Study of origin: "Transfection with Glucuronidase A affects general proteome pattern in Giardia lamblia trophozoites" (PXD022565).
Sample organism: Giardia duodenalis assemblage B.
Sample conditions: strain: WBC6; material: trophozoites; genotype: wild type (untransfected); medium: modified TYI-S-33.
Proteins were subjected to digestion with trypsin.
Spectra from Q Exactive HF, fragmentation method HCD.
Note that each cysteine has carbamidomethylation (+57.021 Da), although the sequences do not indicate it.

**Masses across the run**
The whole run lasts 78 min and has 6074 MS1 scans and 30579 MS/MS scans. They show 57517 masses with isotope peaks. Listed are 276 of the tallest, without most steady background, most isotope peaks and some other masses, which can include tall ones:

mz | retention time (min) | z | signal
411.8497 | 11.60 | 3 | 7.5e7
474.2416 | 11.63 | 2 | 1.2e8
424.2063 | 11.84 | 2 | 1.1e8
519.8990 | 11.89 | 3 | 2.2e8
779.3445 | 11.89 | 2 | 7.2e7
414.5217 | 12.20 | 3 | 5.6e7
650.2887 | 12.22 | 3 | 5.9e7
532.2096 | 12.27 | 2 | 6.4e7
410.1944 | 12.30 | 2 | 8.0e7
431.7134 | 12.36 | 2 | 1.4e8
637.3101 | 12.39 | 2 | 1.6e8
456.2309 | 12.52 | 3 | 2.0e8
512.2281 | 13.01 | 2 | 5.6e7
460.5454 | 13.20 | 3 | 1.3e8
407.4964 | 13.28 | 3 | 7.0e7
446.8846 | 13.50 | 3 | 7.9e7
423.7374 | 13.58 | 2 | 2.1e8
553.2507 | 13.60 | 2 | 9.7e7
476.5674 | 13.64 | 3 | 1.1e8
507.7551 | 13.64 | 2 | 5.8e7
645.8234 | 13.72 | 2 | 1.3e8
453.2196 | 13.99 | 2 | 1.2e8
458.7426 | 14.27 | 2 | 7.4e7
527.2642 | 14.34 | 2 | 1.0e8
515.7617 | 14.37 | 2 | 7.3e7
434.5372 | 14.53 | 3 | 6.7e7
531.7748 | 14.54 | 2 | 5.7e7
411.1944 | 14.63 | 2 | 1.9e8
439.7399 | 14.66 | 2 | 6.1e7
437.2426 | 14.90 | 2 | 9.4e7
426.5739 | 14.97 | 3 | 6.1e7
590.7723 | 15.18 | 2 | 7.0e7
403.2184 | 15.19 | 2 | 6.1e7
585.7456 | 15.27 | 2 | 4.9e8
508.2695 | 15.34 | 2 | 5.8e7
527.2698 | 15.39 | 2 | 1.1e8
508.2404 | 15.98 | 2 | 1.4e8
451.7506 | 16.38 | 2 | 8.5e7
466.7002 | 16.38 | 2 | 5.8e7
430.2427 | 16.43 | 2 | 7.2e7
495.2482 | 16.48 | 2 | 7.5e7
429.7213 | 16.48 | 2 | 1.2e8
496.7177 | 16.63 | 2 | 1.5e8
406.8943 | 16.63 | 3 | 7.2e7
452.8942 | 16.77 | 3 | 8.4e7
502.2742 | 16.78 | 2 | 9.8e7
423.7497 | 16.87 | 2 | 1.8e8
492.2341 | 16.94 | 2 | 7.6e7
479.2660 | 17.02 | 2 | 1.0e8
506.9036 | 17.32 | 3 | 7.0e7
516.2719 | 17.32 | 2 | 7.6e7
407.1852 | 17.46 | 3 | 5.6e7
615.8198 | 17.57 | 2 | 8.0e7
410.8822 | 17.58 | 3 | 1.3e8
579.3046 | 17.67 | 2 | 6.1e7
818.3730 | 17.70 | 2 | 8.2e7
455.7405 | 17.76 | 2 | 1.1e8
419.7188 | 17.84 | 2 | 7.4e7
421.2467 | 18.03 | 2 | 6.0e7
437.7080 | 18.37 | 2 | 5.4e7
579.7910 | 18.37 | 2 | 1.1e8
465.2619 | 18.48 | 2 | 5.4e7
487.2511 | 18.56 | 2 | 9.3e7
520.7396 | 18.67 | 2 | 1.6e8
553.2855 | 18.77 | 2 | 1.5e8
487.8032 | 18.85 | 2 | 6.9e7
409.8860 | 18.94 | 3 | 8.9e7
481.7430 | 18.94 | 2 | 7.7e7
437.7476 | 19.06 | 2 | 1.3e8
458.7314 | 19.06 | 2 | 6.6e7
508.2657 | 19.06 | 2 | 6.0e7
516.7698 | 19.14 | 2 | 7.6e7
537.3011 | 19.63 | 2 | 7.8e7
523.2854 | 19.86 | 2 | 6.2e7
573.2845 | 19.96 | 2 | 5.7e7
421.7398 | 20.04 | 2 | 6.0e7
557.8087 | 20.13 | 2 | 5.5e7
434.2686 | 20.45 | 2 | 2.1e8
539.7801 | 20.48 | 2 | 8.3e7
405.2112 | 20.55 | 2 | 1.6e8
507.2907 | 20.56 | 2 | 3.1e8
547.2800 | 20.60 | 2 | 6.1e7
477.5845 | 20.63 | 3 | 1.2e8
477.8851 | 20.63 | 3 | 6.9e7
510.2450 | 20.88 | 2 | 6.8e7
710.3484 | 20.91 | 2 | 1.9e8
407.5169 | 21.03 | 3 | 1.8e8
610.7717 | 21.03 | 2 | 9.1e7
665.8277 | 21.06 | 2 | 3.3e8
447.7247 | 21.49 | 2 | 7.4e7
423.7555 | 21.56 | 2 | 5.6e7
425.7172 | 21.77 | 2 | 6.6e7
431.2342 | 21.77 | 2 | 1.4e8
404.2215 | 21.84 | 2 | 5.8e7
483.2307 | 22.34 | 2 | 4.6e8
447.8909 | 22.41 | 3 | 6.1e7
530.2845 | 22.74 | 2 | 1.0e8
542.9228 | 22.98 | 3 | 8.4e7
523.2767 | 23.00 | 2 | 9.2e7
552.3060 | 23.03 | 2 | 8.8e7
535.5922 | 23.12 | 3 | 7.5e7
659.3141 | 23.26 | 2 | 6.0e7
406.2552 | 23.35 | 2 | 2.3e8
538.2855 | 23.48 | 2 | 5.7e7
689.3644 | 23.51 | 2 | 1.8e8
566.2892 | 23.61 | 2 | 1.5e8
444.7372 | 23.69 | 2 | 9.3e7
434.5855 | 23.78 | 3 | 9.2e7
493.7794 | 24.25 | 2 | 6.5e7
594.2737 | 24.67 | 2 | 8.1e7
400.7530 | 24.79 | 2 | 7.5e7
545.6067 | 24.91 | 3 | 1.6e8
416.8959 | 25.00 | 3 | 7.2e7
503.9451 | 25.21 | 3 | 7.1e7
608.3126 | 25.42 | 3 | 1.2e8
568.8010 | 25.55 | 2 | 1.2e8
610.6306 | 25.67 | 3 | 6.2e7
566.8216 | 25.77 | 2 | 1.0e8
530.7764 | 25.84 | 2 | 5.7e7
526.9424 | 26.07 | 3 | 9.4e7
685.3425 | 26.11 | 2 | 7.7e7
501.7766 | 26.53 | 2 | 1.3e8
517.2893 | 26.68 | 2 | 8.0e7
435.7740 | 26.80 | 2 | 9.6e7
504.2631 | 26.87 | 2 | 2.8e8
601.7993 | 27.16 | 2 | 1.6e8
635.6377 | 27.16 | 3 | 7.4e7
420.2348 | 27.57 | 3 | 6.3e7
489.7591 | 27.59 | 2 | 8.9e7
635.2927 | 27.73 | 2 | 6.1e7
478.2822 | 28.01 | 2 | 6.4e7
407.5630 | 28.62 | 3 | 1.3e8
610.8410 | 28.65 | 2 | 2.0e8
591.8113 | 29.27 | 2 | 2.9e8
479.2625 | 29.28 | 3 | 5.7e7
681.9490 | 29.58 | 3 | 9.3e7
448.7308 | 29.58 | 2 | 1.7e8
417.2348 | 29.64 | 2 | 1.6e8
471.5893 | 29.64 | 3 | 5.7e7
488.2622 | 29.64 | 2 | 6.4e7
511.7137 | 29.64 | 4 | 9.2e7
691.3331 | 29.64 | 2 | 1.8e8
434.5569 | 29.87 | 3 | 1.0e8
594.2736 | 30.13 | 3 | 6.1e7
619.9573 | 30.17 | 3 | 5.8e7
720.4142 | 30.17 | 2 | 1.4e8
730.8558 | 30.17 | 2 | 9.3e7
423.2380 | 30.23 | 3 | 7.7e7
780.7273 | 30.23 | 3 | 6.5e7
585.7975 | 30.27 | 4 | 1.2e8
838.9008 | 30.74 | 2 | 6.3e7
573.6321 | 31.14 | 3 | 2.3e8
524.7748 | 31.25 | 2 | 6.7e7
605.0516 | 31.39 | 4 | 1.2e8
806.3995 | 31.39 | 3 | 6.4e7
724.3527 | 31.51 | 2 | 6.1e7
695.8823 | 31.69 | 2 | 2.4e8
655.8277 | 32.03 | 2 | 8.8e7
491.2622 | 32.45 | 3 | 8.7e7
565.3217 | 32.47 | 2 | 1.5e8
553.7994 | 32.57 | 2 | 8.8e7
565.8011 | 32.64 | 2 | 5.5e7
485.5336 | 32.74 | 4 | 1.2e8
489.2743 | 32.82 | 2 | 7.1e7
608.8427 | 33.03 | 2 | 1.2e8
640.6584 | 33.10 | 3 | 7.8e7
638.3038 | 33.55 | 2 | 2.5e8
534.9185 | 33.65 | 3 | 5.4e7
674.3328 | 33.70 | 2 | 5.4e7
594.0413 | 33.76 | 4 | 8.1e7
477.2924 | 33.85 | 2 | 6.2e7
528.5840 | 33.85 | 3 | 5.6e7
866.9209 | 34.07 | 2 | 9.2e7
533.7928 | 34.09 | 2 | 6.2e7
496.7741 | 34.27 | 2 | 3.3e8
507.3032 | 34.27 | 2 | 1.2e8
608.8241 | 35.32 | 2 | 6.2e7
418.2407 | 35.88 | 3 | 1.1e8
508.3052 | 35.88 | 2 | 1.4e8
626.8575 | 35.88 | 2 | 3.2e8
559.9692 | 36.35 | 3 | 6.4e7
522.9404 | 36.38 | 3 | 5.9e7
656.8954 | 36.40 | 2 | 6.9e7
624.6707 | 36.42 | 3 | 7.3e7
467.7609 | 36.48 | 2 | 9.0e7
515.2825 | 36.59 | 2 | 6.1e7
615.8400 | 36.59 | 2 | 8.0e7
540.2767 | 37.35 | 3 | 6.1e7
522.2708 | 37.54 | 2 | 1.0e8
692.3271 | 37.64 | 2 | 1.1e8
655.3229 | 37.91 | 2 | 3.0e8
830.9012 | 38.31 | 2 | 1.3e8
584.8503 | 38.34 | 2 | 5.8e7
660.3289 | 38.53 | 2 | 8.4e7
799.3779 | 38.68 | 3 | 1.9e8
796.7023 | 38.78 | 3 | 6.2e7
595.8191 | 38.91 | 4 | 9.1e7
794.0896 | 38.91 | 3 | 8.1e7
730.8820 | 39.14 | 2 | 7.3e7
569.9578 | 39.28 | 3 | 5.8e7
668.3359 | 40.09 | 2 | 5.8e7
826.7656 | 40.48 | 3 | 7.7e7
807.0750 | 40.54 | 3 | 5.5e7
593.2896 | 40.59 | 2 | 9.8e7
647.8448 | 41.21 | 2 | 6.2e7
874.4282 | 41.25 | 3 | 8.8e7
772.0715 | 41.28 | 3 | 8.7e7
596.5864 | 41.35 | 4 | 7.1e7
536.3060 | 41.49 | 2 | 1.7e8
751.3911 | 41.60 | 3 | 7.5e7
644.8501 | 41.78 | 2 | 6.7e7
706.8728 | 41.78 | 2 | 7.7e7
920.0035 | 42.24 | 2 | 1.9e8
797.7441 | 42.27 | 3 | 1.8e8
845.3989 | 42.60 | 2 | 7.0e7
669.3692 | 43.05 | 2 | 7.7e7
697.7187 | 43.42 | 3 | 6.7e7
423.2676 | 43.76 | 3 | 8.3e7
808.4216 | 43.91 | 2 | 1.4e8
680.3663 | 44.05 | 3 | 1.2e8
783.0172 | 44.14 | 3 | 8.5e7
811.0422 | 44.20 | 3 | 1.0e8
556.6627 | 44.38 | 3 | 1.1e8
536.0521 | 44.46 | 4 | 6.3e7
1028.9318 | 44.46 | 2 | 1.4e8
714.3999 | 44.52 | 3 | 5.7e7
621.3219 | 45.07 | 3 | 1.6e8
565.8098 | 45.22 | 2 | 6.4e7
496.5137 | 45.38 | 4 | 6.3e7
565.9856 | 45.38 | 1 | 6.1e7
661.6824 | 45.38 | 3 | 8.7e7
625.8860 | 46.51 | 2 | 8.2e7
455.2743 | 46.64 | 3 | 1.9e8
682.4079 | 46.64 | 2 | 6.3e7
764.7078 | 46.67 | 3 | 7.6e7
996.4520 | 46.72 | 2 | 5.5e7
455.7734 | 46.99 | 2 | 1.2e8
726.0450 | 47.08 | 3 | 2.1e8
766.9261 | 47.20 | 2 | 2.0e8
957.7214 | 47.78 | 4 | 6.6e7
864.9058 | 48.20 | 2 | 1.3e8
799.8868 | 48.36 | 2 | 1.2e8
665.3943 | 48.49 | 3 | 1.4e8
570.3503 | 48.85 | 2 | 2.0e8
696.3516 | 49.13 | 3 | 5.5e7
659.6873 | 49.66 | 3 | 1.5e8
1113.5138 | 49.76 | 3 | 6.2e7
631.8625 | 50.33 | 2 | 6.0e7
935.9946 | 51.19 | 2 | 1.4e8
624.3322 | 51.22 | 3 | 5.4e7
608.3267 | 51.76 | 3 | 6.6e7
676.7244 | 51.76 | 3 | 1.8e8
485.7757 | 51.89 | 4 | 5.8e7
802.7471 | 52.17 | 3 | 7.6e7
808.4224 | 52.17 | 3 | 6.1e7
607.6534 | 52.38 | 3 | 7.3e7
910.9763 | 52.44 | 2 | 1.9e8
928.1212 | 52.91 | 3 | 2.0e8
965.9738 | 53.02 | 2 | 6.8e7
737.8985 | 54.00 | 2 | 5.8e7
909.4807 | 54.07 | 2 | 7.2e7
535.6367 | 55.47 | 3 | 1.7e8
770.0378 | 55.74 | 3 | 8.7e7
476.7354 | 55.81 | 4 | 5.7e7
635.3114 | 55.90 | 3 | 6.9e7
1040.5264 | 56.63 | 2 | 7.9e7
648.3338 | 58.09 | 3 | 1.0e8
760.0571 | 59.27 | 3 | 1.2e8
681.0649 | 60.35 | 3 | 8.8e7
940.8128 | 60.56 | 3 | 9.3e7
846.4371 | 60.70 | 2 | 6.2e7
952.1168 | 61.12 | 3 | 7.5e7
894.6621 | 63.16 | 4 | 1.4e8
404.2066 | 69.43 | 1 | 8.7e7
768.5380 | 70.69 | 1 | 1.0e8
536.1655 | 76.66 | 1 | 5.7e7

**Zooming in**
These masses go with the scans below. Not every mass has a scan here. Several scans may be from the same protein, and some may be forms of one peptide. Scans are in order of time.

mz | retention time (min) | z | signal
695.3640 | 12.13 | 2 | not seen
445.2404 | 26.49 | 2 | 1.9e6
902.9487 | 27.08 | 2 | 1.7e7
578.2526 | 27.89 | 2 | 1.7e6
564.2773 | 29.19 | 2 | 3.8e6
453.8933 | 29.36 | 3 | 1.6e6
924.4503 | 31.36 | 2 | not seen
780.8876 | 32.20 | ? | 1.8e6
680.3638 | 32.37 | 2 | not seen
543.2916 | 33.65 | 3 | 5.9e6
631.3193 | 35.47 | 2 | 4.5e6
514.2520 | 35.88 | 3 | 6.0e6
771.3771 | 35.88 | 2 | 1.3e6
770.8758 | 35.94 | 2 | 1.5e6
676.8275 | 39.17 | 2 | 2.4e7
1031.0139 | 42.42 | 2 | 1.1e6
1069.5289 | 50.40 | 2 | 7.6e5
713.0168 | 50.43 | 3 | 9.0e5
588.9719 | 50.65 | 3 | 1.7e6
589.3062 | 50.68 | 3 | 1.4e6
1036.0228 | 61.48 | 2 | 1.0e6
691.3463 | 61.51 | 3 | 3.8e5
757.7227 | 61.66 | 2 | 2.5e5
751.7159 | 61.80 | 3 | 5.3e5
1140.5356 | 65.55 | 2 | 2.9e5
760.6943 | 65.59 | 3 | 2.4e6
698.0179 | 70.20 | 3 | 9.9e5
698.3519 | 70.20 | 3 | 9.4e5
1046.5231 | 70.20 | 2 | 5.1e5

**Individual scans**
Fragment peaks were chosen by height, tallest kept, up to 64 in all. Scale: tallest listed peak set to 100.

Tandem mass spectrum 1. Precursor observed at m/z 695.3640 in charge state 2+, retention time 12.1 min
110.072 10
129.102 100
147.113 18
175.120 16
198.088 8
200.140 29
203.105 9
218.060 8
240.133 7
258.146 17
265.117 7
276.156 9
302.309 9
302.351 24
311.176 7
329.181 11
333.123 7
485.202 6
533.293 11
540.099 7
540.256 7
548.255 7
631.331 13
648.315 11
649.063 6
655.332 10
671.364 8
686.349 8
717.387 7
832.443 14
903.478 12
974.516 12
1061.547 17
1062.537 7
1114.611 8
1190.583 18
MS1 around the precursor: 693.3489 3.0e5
Top candidate: AKESAALADKEEK
Confidence: confident
Other possibilities: none
Source protein: Uncharacterized protein (QR46_4546, A0A132NN82)
Ions assigned:
y1-H2O+ 129.102
b2+ 200.140
y11+ 1190.583
y1+ 147.113
y10+ 1061.547
y2-H2O+ 258.146
y7+ 832.443
y9+ 974.516
y8+ 903.478
b3+ 329.181
y4+ 533.293
y5+ 648.315
y2+ 276.156

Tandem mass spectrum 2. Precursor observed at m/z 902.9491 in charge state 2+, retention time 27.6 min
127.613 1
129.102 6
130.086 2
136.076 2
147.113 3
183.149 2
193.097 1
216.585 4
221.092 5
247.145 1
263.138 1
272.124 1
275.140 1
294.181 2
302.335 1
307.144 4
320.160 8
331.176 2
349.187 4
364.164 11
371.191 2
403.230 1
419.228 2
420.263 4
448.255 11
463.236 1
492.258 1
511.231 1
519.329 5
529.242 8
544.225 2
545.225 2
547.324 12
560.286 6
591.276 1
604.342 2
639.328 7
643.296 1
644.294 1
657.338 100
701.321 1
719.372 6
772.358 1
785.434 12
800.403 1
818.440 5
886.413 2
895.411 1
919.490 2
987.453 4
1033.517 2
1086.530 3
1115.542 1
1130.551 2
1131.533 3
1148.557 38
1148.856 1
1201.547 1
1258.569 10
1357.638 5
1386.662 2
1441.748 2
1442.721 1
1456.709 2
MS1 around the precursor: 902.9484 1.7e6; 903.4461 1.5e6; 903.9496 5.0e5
Top candidate: KGYVVGDVTNDPPVGCK
Confidence: confident
Other possibilities: none
Ions assigned:
y6+ 657.338
b11+ 1148.557
b5+ 547.324
y3+ 364.164
b4+ 448.255
y12+ 1258.569
int(GYV) 320.160
b7+ 719.372
y5+ 560.286
y1-H2O+ 129.102
a5+ 519.329
y13+ 1357.638
int(GY) 221.092
b8+ 818.440
a4+ 420.263
y2+ 307.144
b3+ 349.187
y9+ 987.453
y10+ 1086.530
y1+ 147.113
b11-NH3+ 1131.533
b11-H2O+ 1130.551
b9+ 919.490
int(PPV) 294.181
y14+ 1456.709
int(GYVV) 419.228
y1-NH3+ 130.086
b6+ 604.342
y8+ 886.413
b3-H2O+ 331.176
int(VVGD) 371.191
Imm-Y 136.076
y4+ 463.236
y11+ 1201.547
int(PPVGC) 511.231
int(YV) 263.138
y7+ 772.358
int(VGD) 272.124
int(GY-CO) 193.097

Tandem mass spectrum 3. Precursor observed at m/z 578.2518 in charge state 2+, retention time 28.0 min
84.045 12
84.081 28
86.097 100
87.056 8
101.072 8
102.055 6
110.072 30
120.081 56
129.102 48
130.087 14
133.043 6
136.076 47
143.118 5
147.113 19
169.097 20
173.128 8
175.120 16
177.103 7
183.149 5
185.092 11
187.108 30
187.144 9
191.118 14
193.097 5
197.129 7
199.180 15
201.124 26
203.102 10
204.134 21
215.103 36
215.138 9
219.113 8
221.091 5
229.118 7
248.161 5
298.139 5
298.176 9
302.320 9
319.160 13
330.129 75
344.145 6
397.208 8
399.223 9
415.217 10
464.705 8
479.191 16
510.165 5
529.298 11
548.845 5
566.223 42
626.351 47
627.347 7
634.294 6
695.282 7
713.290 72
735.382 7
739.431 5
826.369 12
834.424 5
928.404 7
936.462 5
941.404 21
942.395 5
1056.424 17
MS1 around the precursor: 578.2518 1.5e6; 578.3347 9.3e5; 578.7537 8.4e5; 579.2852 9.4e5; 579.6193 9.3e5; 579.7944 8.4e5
Top candidate: VDDIFSCDGK
Confidence: confident
Other possibilities: none
Source protein: T-complex protein 1 subunit gamma (QR46_1498, A0A132NWL2)
Ions assigned:
Imm-L/I 86.097
b3+ 330.129
y6+ 713.290
Imm-F 120.081
y1-H2O+ 129.102
y5+ 566.223
b2+ 215.103
a2+ 187.108
Imm-K-NH3 84.081
int(DI-CO) 201.124
y8+ 941.404
y2+ 204.134
y1+ 147.113
y9+ 1056.424
y4+ 479.191
y1-NH3+ 130.087
y3+ 319.160
y7+ 826.369
y6-H2O+ 695.282
int(DI) 229.118
Imm-C(cam) 133.043
int(DDI) 344.145
int(FSCD) 510.165

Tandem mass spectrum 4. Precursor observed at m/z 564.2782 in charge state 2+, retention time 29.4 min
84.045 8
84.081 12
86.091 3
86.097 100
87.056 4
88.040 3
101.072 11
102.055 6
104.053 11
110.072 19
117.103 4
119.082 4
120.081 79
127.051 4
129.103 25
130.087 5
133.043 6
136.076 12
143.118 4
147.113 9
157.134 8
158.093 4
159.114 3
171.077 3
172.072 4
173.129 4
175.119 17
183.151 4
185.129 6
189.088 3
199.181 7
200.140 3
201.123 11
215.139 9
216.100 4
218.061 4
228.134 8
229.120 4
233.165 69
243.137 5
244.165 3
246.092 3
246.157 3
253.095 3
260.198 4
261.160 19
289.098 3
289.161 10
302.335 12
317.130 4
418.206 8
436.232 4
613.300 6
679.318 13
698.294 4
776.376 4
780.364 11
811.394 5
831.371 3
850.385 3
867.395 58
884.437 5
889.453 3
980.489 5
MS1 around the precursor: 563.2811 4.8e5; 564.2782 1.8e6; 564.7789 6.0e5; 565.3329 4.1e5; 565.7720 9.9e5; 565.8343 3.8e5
Top candidate: FLSTNFEGGR
Confidence: confident
Other possibilities: none
Ions assigned:
Imm-L/I 86.097
Imm-F 120.081
a2+ 233.165
y8+ 867.395
b2+ 261.160
y1+ 175.119
y6+ 679.318
int(LS) 201.123
y7+ 780.364
y3+ 289.161
Imm-E-H2O 84.045
y4+ 418.206
Imm-E 102.055
y9+ 980.489
Imm-N 87.056
y1-NH3+ 158.093
int(TN) 216.100
int(LS-CO) 173.129
int(ST) 189.088
int(ST-H2O) 171.077

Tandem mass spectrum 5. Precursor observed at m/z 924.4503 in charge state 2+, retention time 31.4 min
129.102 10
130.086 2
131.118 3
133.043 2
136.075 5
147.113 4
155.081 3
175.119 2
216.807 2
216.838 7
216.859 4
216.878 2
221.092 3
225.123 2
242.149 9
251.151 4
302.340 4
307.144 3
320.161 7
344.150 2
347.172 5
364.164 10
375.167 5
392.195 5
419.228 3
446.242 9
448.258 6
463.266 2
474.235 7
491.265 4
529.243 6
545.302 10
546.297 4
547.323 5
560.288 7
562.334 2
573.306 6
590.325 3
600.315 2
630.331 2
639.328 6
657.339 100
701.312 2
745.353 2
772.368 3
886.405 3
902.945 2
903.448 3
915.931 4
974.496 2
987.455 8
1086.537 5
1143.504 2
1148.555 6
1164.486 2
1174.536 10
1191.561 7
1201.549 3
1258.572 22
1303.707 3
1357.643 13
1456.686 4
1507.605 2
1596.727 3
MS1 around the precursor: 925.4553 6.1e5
Against scan 2, the neutral mass is about 43.00 Da heavier. Recurring here: that scan's y7+, y8+, y9+, y10+, y11+, y12+, y13+ and y14+. Moved by the same mass: that scan's b3+ to 392.195, b4+ to 491.265, b5+ to 590.325, b11+ to 1191.561.
Top candidate: [Carbamyl]-KGYVVGDVTNDPPVGCK
Confidence: probable
Other possibilities: none
Ions assigned:
y6+ 657.339
y12+ 1258.572
y13+ 1357.643
y3+ 364.164
b11-NH3+ 1174.536
y1-H2O+ 129.102
y9+ 987.455
y5+ 560.288
b4-NH3+ 474.235
b11+ 1191.561
int(GYV) 320.161
b5-NH3+ 573.306
Imm-Y 136.075
b3+ 392.195
y10+ 1086.537
b3-NH3+ 375.167
y1+ 147.113
y14+ 1456.686
prec-NH3++ 915.931
b4+ 491.265
int(GYVV) 419.228
y2+ 307.144
y11+ 1201.549
b5+ 590.325
int(GY) 221.092
y7+ 772.368
y8+ 886.405
b7-NH3+ 745.353
y1-NH3+ 130.086
a4+ 463.266
a5+ 562.334
Imm-C(cam) 133.043
b6-NH3+ 630.331

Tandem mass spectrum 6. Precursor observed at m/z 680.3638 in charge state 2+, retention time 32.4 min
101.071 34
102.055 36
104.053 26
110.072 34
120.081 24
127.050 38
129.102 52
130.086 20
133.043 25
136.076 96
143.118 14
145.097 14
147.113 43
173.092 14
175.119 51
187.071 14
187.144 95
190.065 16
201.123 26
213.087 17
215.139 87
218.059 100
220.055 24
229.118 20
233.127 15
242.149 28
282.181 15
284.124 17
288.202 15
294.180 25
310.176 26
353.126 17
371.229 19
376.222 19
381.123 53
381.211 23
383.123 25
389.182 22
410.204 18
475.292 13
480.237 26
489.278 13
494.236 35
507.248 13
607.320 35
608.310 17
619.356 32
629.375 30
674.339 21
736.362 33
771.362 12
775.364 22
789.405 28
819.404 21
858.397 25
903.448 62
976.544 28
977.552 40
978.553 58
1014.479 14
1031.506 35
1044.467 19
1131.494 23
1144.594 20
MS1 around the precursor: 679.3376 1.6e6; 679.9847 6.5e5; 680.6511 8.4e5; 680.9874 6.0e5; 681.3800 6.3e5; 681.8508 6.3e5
Top candidate: TLLQNCGGNIIR picked at isotope +1
Confidence: confident
Other possibilities: none
Source protein: T-complex protein 1 subunit gamma (QR46_1498, A0A132NWL2)
Ions assigned:
a2+ 187.144
b2+ 215.139
y8+ 903.448
y1+ 175.119
y9+ 1031.506
Imm-Q 101.071
y6+ 629.375
y7+ 789.405
Imm-C(cam) 133.043
y10+ 1144.594
y2+ 288.202
y9-NH3+ 1014.479

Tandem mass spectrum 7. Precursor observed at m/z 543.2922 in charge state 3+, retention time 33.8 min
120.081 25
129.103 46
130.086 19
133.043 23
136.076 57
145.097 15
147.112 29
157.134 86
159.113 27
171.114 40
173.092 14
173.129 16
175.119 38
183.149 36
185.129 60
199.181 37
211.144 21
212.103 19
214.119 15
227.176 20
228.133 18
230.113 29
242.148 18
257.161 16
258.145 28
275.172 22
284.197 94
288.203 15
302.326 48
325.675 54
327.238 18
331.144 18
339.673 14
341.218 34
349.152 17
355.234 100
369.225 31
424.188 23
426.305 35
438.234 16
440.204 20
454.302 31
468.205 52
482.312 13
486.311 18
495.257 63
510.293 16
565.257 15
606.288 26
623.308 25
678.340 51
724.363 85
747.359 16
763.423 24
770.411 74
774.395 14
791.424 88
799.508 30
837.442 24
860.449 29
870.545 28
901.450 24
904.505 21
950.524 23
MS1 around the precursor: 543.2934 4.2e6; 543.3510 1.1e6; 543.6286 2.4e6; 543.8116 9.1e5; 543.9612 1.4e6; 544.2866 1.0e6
Top candidate: CGIHPILITQGYQK
Confidence: confident
Other possibilities: none
Source protein: T-complex protein 1 subunit gamma (QR46_1498, A0A132NWL2)
Ions assigned:
b7+ 791.424
y6+ 724.363
y4+ 495.257
Imm-Y 136.076
b4+ 468.205
b6+ 678.340
y1-H2O+ 129.103
y1+ 147.112
y2-NH3+ 258.145
y5-NH3+ 606.288
y5+ 623.308
y7+ 837.442
a7+ 763.423
y8+ 950.524
a1+ 133.043
y2+ 275.172
b8+ 904.505
a4+ 440.204
y1-NH3+ 130.086
b3+ 331.144
int(QGY) 349.152
y2-H2O+ 257.161
y3+ 438.234
b5+ 565.257
b6++ 339.673

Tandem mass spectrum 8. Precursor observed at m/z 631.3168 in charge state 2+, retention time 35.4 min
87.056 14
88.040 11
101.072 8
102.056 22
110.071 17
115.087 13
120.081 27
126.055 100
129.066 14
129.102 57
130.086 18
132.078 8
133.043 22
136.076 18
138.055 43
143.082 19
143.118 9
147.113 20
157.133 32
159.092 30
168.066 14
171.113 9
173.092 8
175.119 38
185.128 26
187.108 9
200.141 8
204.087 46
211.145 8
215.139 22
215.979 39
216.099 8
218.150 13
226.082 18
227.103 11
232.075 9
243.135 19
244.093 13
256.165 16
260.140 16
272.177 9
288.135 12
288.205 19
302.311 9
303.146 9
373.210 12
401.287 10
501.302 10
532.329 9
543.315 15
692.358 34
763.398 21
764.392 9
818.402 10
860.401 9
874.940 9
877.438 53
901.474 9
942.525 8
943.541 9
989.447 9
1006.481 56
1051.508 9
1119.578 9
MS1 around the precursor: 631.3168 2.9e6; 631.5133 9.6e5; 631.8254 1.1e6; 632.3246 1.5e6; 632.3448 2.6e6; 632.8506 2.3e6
Top candidate: AAIENACMILR
Confidence: probable
Other possibilities: none
Source protein: T-complex protein 1 subunit gamma (QR46_1498, A0A132NWL2)
Ions assigned:
y8+ 1006.481
y7+ 877.438
y1+ 175.119
y5+ 692.358
Imm-E 102.056
Imm-C(cam) 133.043
y6+ 763.398
b2+ 143.082
y2+ 288.205
b3+ 256.165
Imm-N 87.056
a2+ 115.087
y3+ 401.287
y4+ 532.329
y8-NH3+ 989.447
y7-NH3+ 860.401
y9+ 1119.578

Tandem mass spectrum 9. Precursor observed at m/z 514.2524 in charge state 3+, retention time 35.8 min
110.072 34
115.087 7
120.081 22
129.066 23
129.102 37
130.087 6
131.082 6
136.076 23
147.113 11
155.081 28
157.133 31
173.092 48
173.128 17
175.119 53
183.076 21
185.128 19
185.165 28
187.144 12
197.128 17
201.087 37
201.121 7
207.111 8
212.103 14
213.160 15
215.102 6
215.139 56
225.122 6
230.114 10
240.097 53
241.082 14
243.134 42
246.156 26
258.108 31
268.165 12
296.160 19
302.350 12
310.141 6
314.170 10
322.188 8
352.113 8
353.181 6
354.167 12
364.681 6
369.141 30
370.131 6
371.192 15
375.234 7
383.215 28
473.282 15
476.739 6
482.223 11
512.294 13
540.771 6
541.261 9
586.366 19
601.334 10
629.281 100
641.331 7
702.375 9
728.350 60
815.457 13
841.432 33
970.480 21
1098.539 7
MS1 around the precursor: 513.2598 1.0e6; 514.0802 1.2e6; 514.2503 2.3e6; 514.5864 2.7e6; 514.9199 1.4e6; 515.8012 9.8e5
Top candidate: EALEQELVDMHAR
Confidence: confident
Other possibilities: none
Ions assigned:
y5+ 629.281
y6+ 728.350
int(LE-CO) 215.139
int(EQ-H2O) 240.097
y1+ 175.119
a2+ 173.092
int(LE) 243.134
b2+ 201.087
Imm-H 110.072
y7+ 841.432
int(EQ) 258.108
int(AL-CO) 157.133
y3+ 383.215
int(LV-CO) 185.165
y2+ 246.156
b2-H2O+ 183.076
y8+ 970.480
b3-H2O+ 296.160
int(AL) 185.128
int(LEQ) 371.192
int(LV) 213.160
b3+ 314.170
int(EQ-CO) 230.114
y9-NH3++ 541.261
y9+ 1098.539
y9-H2O++ 540.771
int(LE-H2O) 225.122
int(LEQ-H2O) 353.181
y6++ 364.681
int(VD) 215.102
y8-H2O++ 476.739

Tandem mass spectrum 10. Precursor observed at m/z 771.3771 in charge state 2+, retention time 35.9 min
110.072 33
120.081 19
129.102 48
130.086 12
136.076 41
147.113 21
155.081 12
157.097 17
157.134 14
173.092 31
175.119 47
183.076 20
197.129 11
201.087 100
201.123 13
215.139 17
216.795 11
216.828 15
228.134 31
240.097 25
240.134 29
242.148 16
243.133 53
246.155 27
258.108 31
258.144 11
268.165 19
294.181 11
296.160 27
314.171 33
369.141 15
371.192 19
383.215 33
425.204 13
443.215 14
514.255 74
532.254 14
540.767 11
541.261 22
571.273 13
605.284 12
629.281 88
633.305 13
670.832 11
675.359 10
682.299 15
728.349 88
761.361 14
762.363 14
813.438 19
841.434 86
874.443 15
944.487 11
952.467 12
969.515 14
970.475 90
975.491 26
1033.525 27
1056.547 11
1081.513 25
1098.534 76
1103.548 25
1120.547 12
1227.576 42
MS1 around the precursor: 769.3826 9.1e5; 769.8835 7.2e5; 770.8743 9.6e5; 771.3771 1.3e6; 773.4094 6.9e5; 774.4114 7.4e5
Top candidate: EALEQELVDMHAR picked at isotope +1
Confidence: confident
Other possibilities: none
Ions assigned:
b2+ 201.087
y8+ 970.475
y5+ 629.281
y6+ 728.349
y7+ 841.434
y9+ 1098.534
y4+ 514.255
int(LE) 243.133
y1+ 175.119
y10+ 1227.576
y3+ 383.215
Imm-H 110.072
b3+ 314.171
int(EQ) 258.108
a2+ 173.092
y2+ 246.155
b3-H2O+ 296.160
int(EQ-H2O) 240.097
y9-NH3+ 1081.513
y9-NH3++ 541.261
b2-H2O+ 183.076
int(LEQ) 371.192
int(LE-CO) 215.139
b6-H2O+ 682.299
prec-NH3++ 762.363
b4+ 443.215
b5+ 571.273
b4-H2O+ 425.204
y8-H2O+ 952.467
y10-H2O++ 605.284
y11++ 670.832
y9-H2O++ 540.767

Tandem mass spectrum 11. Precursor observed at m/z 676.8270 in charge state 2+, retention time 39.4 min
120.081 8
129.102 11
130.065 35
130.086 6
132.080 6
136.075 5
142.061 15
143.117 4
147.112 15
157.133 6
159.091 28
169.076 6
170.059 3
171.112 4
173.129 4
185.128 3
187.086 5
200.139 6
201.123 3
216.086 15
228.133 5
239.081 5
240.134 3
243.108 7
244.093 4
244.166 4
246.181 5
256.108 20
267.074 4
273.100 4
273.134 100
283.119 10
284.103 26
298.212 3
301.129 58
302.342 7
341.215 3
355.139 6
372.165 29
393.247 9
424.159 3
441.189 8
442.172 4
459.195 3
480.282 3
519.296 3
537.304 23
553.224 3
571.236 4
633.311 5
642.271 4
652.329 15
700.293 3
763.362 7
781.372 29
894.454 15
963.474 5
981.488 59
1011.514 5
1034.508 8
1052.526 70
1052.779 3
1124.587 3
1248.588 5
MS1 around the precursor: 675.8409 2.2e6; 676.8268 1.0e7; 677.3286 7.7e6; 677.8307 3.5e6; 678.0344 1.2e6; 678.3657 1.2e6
Top candidate: NWASIEDGSFVK
Confidence: confident
Other possibilities: none
Ions assigned:
a2+ 273.134
y10+ 1052.526
y9+ 981.488
b2+ 301.129
b3+ 372.165
y7+ 781.372
Imm-W 159.091
b2-NH3+ 284.103
y5+ 537.304
y6+ 652.329
y8+ 894.454
y1+ 147.112
y1-H2O+ 129.102
b2-H2O+ 283.119
y3+ 393.247
y10-H2O+ 1034.508
Imm-F 120.081
b4-H2O+ 441.189
y7-H2O+ 763.362
b3-NH3+ 355.139
y1-NH3+ 130.086
y2+ 246.181
y9-H2O+ 963.474
b4-NH3+ 442.172
int(SI-CO) 173.129
y4+ 480.282
b4+ 459.195
y5-H2O+ 519.296
int(SI) 201.123

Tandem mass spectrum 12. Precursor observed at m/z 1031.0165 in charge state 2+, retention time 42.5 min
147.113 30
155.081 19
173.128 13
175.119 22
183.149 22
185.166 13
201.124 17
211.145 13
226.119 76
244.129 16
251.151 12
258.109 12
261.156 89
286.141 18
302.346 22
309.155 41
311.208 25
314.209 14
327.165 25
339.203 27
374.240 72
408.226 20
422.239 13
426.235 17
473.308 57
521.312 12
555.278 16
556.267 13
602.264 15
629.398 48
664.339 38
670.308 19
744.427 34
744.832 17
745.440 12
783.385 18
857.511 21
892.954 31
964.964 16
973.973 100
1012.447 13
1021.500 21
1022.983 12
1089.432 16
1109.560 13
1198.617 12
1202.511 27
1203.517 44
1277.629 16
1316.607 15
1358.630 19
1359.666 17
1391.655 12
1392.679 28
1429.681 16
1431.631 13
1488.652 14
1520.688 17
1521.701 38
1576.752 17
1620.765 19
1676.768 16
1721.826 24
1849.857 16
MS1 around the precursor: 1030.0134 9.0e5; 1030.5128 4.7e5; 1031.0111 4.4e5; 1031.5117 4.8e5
Top candidate: IPGATVEDCCVIDGVVLNK picked at isotope +2
Confidence: confident
Other possibilities: none
Source protein: T-complex protein 1 subunit gamma (QR46_1498, A0A132NWL2)
Ions assigned:
y2+ 261.156
int(PGA) 226.119
y3+ 374.240
y4+ 473.308
y6+ 629.398
b11+ isotope 1203.517
y7+ 744.427
y1+ 147.113
b4+ 339.203
b11+ 1202.511
a4+ 311.208
int(PGAT) 327.165
a2+ 183.149
prec-NH3++ 1021.500
y8+ 857.511
int(IDG) 286.141
b8+ 783.385
int(PGATV) 426.235
y2-NH3+ 244.129
int(PGATVE) 555.278
y18-NH3++ 964.964
b5-H2O+ 422.239
b2+ 211.145
y12+ 1391.655
b6-H2O+ 521.312

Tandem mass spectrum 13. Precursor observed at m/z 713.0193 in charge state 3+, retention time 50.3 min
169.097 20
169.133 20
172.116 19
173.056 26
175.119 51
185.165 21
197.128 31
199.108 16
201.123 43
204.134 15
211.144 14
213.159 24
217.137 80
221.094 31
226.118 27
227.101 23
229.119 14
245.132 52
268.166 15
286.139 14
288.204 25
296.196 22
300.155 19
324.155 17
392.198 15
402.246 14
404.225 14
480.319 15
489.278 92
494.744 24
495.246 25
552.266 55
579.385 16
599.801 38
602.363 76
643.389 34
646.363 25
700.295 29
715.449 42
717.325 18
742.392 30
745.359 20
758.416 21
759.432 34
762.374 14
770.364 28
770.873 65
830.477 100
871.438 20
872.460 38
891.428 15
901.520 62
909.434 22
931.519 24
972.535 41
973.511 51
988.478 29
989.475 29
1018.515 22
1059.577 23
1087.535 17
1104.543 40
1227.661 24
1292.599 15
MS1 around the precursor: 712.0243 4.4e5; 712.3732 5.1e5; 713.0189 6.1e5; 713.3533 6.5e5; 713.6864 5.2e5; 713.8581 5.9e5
Top candidate: MILDSMGSVVMTNDGNAILR
Confidence: probable
Other possibilities: none
Source protein: T-complex protein 1 subunit gamma (QR46_1498, A0A132NWL2)
Ions assigned:
a2+ 217.137
b2+ 245.132
y1+ 175.119
y9+ 973.511
y10+ 1104.543
y8+ 872.460
y6+ 643.389
y2+ 288.204
y7+ 758.416

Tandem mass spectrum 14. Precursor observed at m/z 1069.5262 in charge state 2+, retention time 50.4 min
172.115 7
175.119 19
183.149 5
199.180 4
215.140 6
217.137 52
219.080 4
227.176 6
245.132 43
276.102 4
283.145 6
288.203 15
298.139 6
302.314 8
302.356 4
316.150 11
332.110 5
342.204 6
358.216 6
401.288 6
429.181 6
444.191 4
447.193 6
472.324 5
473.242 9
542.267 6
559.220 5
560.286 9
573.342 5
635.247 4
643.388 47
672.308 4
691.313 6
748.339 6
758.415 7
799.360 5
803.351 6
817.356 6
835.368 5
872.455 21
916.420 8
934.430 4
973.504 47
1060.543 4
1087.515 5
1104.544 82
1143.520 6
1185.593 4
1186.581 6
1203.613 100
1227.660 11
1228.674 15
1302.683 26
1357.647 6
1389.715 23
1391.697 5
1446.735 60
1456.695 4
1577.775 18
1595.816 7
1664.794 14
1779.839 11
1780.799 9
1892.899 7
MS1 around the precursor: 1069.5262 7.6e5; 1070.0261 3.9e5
Top candidate: MILDSMGSVVMTNDGNAILR picked at isotope +1
Confidence: confident
Other possibilities: none
Source protein: T-complex protein 1 subunit gamma (QR46_1498, A0A132NWL2)
Ions assigned:
y11+ 1203.613
y10+ 1104.544
y14+ 1446.735
a2+ 217.137
y9+ 973.504
y6+ 643.388
b2+ 245.132
y12+ 1302.683
y13+ 1389.715
y8+ 872.455
y1+ 175.119
y15+ 1577.775
y2+ 288.203
y16+ 1664.794
int(LDS) 316.150
y17+ 1779.839
b4+ 473.242
b9-H2O+ 916.420
y7+ 758.415
b5-H2O+ 542.267
int(LDS-H2O) 298.139
y3+ 401.288
b8-H2O+ 817.356
b3+ 358.216
int(LDSM) 447.193
b6+ 691.313
b7+ 748.339
int(IL) 227.176
int(ILD) 342.204
y11-NH3+ 1186.581
b8+ 835.368
y10-NH3+ 1087.515
y4+ 472.324
y11-H2O+ 1185.593
int(IL-CO) 199.180
int(SMG) 276.102
b9+ 934.430
int(SM) 219.080

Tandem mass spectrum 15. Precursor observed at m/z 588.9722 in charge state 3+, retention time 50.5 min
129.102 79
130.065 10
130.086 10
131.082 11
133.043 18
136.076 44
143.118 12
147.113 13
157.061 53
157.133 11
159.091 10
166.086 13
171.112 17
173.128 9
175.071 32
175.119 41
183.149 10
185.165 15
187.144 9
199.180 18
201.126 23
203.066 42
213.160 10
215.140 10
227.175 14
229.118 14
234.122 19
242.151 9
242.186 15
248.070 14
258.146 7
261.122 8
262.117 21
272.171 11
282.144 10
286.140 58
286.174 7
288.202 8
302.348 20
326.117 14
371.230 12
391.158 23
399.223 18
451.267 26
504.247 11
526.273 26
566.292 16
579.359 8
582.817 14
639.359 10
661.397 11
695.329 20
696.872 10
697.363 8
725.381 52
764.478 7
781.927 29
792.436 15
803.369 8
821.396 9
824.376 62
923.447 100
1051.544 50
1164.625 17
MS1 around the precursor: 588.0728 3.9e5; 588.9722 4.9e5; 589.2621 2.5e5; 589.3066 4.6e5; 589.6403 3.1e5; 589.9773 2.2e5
Top candidate: SDLGDILKVEEDYIR
Confidence: confident
Other possibilities: none
Source protein: T-complex protein 1 subunit gamma (QR46_1498, A0A132NWL2)
Ions assigned:
y7+ 923.447
y6+ 824.376
int(DLG) 286.140
y12++ 725.381
y8+ 1051.544
Imm-Y 136.076
b2+ 203.066
y1+ 175.119
a2+ 175.071
y13++ 781.927
y3+ 451.267
y8++ 526.273
y5+ 695.329
int(LGDI) 399.223
int(IL-CO) 199.180
int(LG) 171.112
y9+ 1164.625
y4+ 566.292
int(LK) 242.186
int(DL) 229.118
int(IL) 227.175
y9++ 582.817
int(LG-CO) 143.118
y10++ 639.359
y11++ 696.872
y2+ 288.202

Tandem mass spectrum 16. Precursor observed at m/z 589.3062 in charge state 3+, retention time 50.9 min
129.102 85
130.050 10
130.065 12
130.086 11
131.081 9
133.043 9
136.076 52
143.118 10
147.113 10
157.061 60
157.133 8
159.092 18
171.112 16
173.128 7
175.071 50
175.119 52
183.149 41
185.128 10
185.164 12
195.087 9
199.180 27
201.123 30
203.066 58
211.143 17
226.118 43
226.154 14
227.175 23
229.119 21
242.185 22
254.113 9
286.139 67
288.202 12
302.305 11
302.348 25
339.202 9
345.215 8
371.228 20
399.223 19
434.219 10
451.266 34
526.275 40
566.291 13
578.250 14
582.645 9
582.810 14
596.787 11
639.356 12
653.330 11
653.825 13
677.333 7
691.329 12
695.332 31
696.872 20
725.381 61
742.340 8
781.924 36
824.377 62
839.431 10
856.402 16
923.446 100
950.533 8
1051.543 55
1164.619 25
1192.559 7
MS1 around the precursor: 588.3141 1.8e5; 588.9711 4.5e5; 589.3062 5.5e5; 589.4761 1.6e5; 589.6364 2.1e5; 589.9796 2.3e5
Top candidate: SDLGDILKVEEDYIR picked at isotope +1
Confidence: confident
Other possibilities: none
Source protein: T-complex protein 1 subunit gamma (QR46_1498, A0A132NWL2)
Ions assigned:
y7+ 923.446
int(DLG) 286.139
y6+ 824.377
y12++ 725.381
b2+ 203.066
y8+ 1051.543
y1+ 175.119
Imm-Y 136.076
a2+ 175.071
y8++ 526.275
y13++ 781.924
y3+ 451.266
y5+ 695.332
int(DL-CO) 201.123
int(IL-CO) 199.180
y9+ 1164.619
int(IL) 227.175
int(LK) 242.185
int(DL) 229.119
y11++ 696.872
int(LGDI) 399.223
int(LG) 171.112
y9++ 582.810
y4+ 566.291
y10++ 639.356
y2+ 288.202
y14++ 839.431
int(LG-CO) 143.118
y5-H2O+ 677.333

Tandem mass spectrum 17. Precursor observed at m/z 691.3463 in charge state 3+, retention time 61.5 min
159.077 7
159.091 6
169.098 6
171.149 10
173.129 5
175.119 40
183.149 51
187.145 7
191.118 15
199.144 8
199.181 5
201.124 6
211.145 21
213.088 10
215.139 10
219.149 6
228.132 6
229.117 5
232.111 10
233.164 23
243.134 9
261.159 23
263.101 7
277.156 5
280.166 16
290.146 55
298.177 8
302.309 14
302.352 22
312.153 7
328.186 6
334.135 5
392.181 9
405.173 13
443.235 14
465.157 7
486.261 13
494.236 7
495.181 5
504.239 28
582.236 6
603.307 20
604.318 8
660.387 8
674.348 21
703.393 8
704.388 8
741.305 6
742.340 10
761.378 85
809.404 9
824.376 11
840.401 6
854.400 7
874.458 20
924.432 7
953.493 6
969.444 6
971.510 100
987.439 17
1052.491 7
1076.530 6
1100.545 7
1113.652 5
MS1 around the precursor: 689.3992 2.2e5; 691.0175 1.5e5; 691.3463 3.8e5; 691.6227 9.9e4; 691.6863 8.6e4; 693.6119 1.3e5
Top candidate: LFVDSFDYLPISAVVDDR picked at isotope +1
Confidence: probable
Other possibilities: none
Ions assigned:
y9+ 971.510
y7+ 761.378
y2+ 290.146
int(LP-CO) 183.149
y1+ 175.119
y4+ 504.239
a2+ 233.164
b2+ 261.159
int(LP) 211.145
y6+ 674.348
y5+ 603.307
y8+ 874.458
b8+ 987.439
int(PIS-H2O) 280.166
y9++ 486.261
y3+ 405.173
b7+ 824.376
int(VV-CO) 171.149
int(DYL) 392.181
int(PIS) 298.177
int(VV) 199.144
b9+ 1100.545
int(FD) 263.101
int(DSFD) 465.157
int(SA) 159.077
int(IS) 201.124
y9-H2O+ 953.493
b8-H2O+ 969.444
int(IS-CO) 173.129
int(YL) 277.156

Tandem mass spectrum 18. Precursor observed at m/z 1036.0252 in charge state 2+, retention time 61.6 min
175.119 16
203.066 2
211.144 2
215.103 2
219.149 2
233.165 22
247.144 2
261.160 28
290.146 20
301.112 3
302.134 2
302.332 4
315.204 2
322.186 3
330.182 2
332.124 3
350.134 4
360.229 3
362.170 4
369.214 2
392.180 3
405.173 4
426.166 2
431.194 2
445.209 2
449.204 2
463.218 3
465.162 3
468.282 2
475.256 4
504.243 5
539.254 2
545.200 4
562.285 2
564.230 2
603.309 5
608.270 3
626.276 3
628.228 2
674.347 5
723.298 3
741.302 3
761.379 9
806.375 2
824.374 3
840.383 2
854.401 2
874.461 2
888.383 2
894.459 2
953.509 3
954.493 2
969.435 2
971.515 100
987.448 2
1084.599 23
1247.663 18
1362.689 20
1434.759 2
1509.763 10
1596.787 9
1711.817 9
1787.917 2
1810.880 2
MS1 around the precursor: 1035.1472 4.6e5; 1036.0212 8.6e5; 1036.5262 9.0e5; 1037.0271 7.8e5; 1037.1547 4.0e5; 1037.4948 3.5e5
Top candidate: LFVDSFDYLPISAVVDDR
Confidence: confident
Other possibilities: none
Ions assigned:
y9+ 971.515
b2+ 261.160
y10+ 1084.599
a2+ 233.165
y2+ 290.146
y12+ 1362.689
y11+ 1247.663
y1+ 175.119
y13+ 1509.763
y7+ 761.379
y15+ 1711.817
y14+ 1596.787
y4+ 504.243
y5+ 603.309
y6+ 674.347
y3+ 405.173
int(FVD) 362.170
b4+ 475.256
int(DSF) 350.134
int(DSFD) 465.162
int(DYL) 392.180
y9-H2O+ 953.509
int(DSF-H2O) 332.124
b3+ 360.229
b5+ 562.285
int(VDS) 302.134
y9-NH3+ 954.493
b8+ 987.448
int(PISAV) 468.282
int(FV-CO) 219.149
y16+ 1810.880
int(VD) 215.103
y8+ 874.461
int(FVDS) 449.204
b8-H2O+ 969.435
int(PISA) 369.214
int(FDYL) 539.254
int(FV) 247.144
int(FDY) 426.166
int(LP) 211.144
b7-H2O+ 806.375
int(DS) 203.066

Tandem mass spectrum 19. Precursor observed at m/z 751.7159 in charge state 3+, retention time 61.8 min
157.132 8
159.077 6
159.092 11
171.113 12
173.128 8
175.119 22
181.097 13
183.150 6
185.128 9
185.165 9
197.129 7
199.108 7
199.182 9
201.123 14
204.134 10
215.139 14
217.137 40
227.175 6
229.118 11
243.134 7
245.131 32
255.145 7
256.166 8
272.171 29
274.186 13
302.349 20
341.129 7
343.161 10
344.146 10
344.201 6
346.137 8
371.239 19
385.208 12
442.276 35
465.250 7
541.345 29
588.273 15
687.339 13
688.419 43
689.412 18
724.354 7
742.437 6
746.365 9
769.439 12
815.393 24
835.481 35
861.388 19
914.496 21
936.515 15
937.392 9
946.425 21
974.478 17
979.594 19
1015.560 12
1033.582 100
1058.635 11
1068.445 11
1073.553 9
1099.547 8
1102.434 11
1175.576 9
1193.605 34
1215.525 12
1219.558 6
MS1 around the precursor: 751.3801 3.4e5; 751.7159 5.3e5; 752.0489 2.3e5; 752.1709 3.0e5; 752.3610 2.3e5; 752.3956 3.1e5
Top candidate: MLVEDVQMLCPTFFVAVPR picked at isotope +1
Confidence: confident
Other possibilities: none
Ions assigned:
y9+ 1033.582
y6+ 688.419
a2+ 217.137
y7+ 835.481
y4+ 442.276
y10+ 1193.605
b2+ 245.131
y5+ 541.345
y2+ 272.171
b7+ 815.393
y1+ 175.119
b8+ 946.425
y3+ 371.239
b5+ 588.273
int(VE-CO) 201.123
int(PT-H2O) 181.097
b6+ 687.339
int(VA) 171.113
y9-H2O+ 1015.560
int(VE) 229.118
int(VED) 344.146
int(DVQ) 343.161
int(VP) 197.129
int(FFVA) 465.250
int(PT) 199.108
y2-NH3+ 255.145
b3+ 344.201
b10+ 1219.558

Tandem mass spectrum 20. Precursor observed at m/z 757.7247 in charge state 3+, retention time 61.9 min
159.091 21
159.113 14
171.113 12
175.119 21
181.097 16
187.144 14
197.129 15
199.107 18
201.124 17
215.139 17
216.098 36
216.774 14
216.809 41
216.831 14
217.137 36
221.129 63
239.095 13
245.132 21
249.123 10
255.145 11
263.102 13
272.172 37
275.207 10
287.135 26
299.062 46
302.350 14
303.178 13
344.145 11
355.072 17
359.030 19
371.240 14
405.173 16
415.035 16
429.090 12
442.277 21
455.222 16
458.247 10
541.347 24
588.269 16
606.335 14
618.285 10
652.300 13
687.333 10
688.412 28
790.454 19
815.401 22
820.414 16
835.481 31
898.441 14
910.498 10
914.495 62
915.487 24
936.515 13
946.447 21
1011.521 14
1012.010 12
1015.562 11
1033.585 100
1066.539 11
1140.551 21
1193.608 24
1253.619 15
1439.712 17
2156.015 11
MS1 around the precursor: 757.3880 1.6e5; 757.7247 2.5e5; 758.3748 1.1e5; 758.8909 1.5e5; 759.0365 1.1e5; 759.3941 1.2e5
Top candidate: MLVEDVQM[Oxidation]LCPTFFVAVPR picked at isotope +3
Confidence: probable
Other possibilities: none
Ions assigned:
y9+ 1033.585
y2+ 272.172
a2+ 217.137
y7+ 835.481
y6+ 688.412
y10+ 1193.608
y5+ 541.347
b7+ 815.401
b2+ 245.132
y4+ 442.277
y1+ 175.119
b5+ 588.269
y15++ 898.441
y3+ 371.240
b9-CH4SO+ 1011.521
y8+ 936.515
int(VED) 344.145
y2-NH3+ 255.145
y9-H2O+ 1015.562
b6+ 687.333

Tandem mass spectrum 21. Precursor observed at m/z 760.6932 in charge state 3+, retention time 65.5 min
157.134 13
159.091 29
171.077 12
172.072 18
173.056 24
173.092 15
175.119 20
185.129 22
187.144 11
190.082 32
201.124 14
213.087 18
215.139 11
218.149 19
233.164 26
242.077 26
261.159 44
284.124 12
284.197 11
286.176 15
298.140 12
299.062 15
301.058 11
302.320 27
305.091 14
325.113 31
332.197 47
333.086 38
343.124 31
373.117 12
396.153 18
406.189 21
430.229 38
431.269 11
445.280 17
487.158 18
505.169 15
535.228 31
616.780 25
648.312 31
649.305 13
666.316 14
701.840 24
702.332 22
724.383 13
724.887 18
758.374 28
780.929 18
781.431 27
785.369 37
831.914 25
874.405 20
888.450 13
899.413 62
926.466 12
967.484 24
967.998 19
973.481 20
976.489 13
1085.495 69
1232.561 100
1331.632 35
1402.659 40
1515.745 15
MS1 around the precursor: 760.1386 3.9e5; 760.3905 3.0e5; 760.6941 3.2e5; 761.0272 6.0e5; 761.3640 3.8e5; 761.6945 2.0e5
Top candidate: DGCTALFLAVFWNHIECAR
Confidence: confident
Other possibilities: none
Ions assigned:
y9+ 1232.561
y8+ 1085.495
y7+ 899.413
int(ALF) 332.197
int(LF) 261.159
y11+ 1402.659
b3+ 333.086
y6+ 785.369
y10+ 1331.632
y5+ 648.312
y4+ 535.228
Imm-W 159.091
y12++ 758.374
int(LF-CO) 233.164
y9++ 616.780
y13++ 831.914
b2+ 173.056
y11++ 701.840
int(AL) 185.129
y3+ 406.189
y1+ 175.119
b5-H2O+ 487.158
int(ALFL) 445.280
int(TA) 173.092
b5+ 505.169
y12+ 1515.745
int(TAL) 286.176
y10++ 666.316
a3+ 305.091
y14++ 888.450
int(AL-CO) 157.134
int(LAV) 284.197

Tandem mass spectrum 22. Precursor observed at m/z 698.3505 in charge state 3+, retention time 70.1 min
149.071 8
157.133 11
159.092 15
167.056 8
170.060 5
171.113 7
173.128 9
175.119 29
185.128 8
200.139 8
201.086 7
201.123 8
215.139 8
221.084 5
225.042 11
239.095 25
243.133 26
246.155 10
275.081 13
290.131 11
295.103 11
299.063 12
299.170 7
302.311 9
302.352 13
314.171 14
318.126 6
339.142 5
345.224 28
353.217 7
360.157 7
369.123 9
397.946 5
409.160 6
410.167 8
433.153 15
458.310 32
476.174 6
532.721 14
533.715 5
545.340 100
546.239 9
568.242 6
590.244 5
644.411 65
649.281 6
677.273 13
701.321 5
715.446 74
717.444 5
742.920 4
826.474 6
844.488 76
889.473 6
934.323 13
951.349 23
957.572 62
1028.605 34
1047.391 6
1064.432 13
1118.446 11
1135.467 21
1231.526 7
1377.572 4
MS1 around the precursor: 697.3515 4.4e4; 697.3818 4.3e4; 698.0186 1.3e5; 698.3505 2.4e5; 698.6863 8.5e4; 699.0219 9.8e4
Top candidate: WMDLMCNLALEAVSIVAR picked at isotope +1
Confidence: confident
Other possibilities: none
Source protein: T-complex protein 1 subunit gamma (QR46_1498, A0A132NWL2)
Ions assigned:
y5+ 545.340
y8+ 844.488
y7+ 715.446
y6+ 644.411
y9+ 957.572
y10+ 1028.605
y4+ 458.310
y1+ 175.119
y3+ 345.224
int(LE) 243.133
b7+ 951.349
b9+ 1135.467
Imm-W 159.092
b3+ 433.153
int(ALE) 314.171
int(CN) 275.081
b5+ 677.273
b8+ 1064.432
b7-NH3+ 934.323
b9-NH3+ 1118.446
int(LA-CO) 157.133
a2+ 290.131
y2+ 246.155
int(SI-CO) 173.128
b4+ 546.239
int(LE-CO) 215.139
int(SI) 201.123
int(LA) 185.128
int(MDL) 360.157
int(AV) 171.113
b10-NH3+ 1231.526
int(EA) 201.086
int(NLA) 299.170
a5+ 649.281
b2+ 318.126
y8-H2O+ 826.474

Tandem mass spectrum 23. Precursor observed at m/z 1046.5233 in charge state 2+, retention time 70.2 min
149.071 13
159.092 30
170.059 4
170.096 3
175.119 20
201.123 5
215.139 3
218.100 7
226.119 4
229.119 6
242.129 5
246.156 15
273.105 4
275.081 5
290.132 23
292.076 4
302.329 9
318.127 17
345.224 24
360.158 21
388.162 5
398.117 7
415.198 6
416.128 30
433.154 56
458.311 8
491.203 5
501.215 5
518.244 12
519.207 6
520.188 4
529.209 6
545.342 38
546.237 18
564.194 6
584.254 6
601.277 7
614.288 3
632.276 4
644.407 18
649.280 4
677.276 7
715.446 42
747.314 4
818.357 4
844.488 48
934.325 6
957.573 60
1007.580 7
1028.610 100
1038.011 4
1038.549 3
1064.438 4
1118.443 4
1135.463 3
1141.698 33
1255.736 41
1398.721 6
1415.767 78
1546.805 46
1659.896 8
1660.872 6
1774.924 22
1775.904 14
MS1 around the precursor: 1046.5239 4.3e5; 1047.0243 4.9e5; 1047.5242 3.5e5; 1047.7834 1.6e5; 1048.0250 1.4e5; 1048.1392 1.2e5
Top candidate: WMDLMCNLALEAVSIVAR
Confidence: confident
Other possibilities: none
Source protein: T-complex protein 1 subunit gamma (QR46_1498, A0A132NWL2)
Ions assigned:
y10+ 1028.610
y13+ 1415.767
y9+ 957.573
b3+ 433.154
y8+ 844.488
y14+ 1546.805
y7+ 715.446
y12+ 1255.736
y5+ 545.342
y11+ 1141.698
Imm-W 159.092
y3+ 345.224
a2+ 290.132
y16+ 1774.924
int(MDL) 360.158
y1+ 175.119
y6+ 644.407
b4+ 546.237
b2+ 318.127
y2+ 246.156
a4+ 518.244
y4+ 458.311
y15+ 1659.896
b5+ 677.276
int(LMCN) 519.207
int(DL) 229.119
b7-NH3+ 934.325
int(CNL) 388.162
int(CN) 275.081
int(SI) 201.123
int(MDLM) 491.203
a5+ 649.280
b9-NH3+ 1118.443
b8+ 1064.438
int(MC) 292.076
int(DLMC) 520.188
prec-NH3++ 1038.011
b9+ 1135.463

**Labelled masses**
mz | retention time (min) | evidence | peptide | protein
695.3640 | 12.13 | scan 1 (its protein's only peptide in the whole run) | AKESAALADKEEK | Uncharacterized protein (A0A132NN82) (rests on one peptide)
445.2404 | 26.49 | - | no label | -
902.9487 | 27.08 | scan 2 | KGYVVGDVTNDPPVGCK | -
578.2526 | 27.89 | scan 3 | VDDIFSCDGK | T-complex protein 1 subunit gamma (A0A132NWL2)
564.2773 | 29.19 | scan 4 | FLSTNFEGGR | -
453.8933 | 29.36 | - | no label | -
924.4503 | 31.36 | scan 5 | [Carbamyl]-KGYVVGDVTNDPPVGCK | -
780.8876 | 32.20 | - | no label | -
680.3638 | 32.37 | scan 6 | TLLQNCGGNIIR picked at isotope +1 | T-complex protein 1 subunit gamma (A0A132NWL2)
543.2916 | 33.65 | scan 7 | CGIHPILITQGYQK | T-complex protein 1 subunit gamma (A0A132NWL2)
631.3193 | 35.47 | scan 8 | AAIENACMILR | T-complex protein 1 subunit gamma (A0A132NWL2)
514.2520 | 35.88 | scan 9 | EALEQELVDMHAR | -
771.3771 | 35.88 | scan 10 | EALEQELVDMHAR picked at isotope +1 | -
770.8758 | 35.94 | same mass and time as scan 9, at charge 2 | EALEQELVDMHAR | -
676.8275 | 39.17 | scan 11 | NWASIEDGSFVK | -
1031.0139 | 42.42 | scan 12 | IPGATVEDCCVIDGVVLNK picked at isotope +2 | T-complex protein 1 subunit gamma (A0A132NWL2)
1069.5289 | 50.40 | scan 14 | MILDSMGSVVMTNDGNAILR picked at isotope +1 | T-complex protein 1 subunit gamma (A0A132NWL2)
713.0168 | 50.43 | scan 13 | MILDSMGSVVMTNDGNAILR | T-complex protein 1 subunit gamma (A0A132NWL2)
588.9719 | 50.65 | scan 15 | SDLGDILKVEEDYIR | T-complex protein 1 subunit gamma (A0A132NWL2)
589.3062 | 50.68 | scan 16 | SDLGDILKVEEDYIR picked at isotope +1 | T-complex protein 1 subunit gamma (A0A132NWL2)
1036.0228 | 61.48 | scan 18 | LFVDSFDYLPISAVVDDR | -
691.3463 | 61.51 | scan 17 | LFVDSFDYLPISAVVDDR picked at isotope +1 | -
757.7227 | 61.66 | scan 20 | MLVEDVQM[Oxidation]LCPTFFVAVPR picked at isotope +3 | -
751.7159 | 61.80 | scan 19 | MLVEDVQMLCPTFFVAVPR picked at isotope +1 | -
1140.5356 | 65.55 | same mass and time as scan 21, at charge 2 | DGCTALFLAVFWNHIECAR | -
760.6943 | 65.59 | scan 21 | DGCTALFLAVFWNHIECAR | -
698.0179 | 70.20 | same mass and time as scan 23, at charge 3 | WMDLMCNLALEAVSIVAR | T-complex protein 1 subunit gamma (A0A132NWL2)
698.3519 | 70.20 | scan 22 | WMDLMCNLALEAVSIVAR picked at isotope +1 | T-complex protein 1 subunit gamma (A0A132NWL2)
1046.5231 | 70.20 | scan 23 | WMDLMCNLALEAVSIVAR | T-complex protein 1 subunit gamma (A0A132NWL2)

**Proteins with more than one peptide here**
- Scans 3, 6, 7, 8, 12, 13, 14, 15, 16, 22 and 23: 8 peptides of T-complex protein 1 subunit gamma (QR46_1498, A0A132NWL2). These scans cover residues 47-66, 113-126, 176-193, 240-258, 299-313, 488-499 and 546-566 of its 568 residues.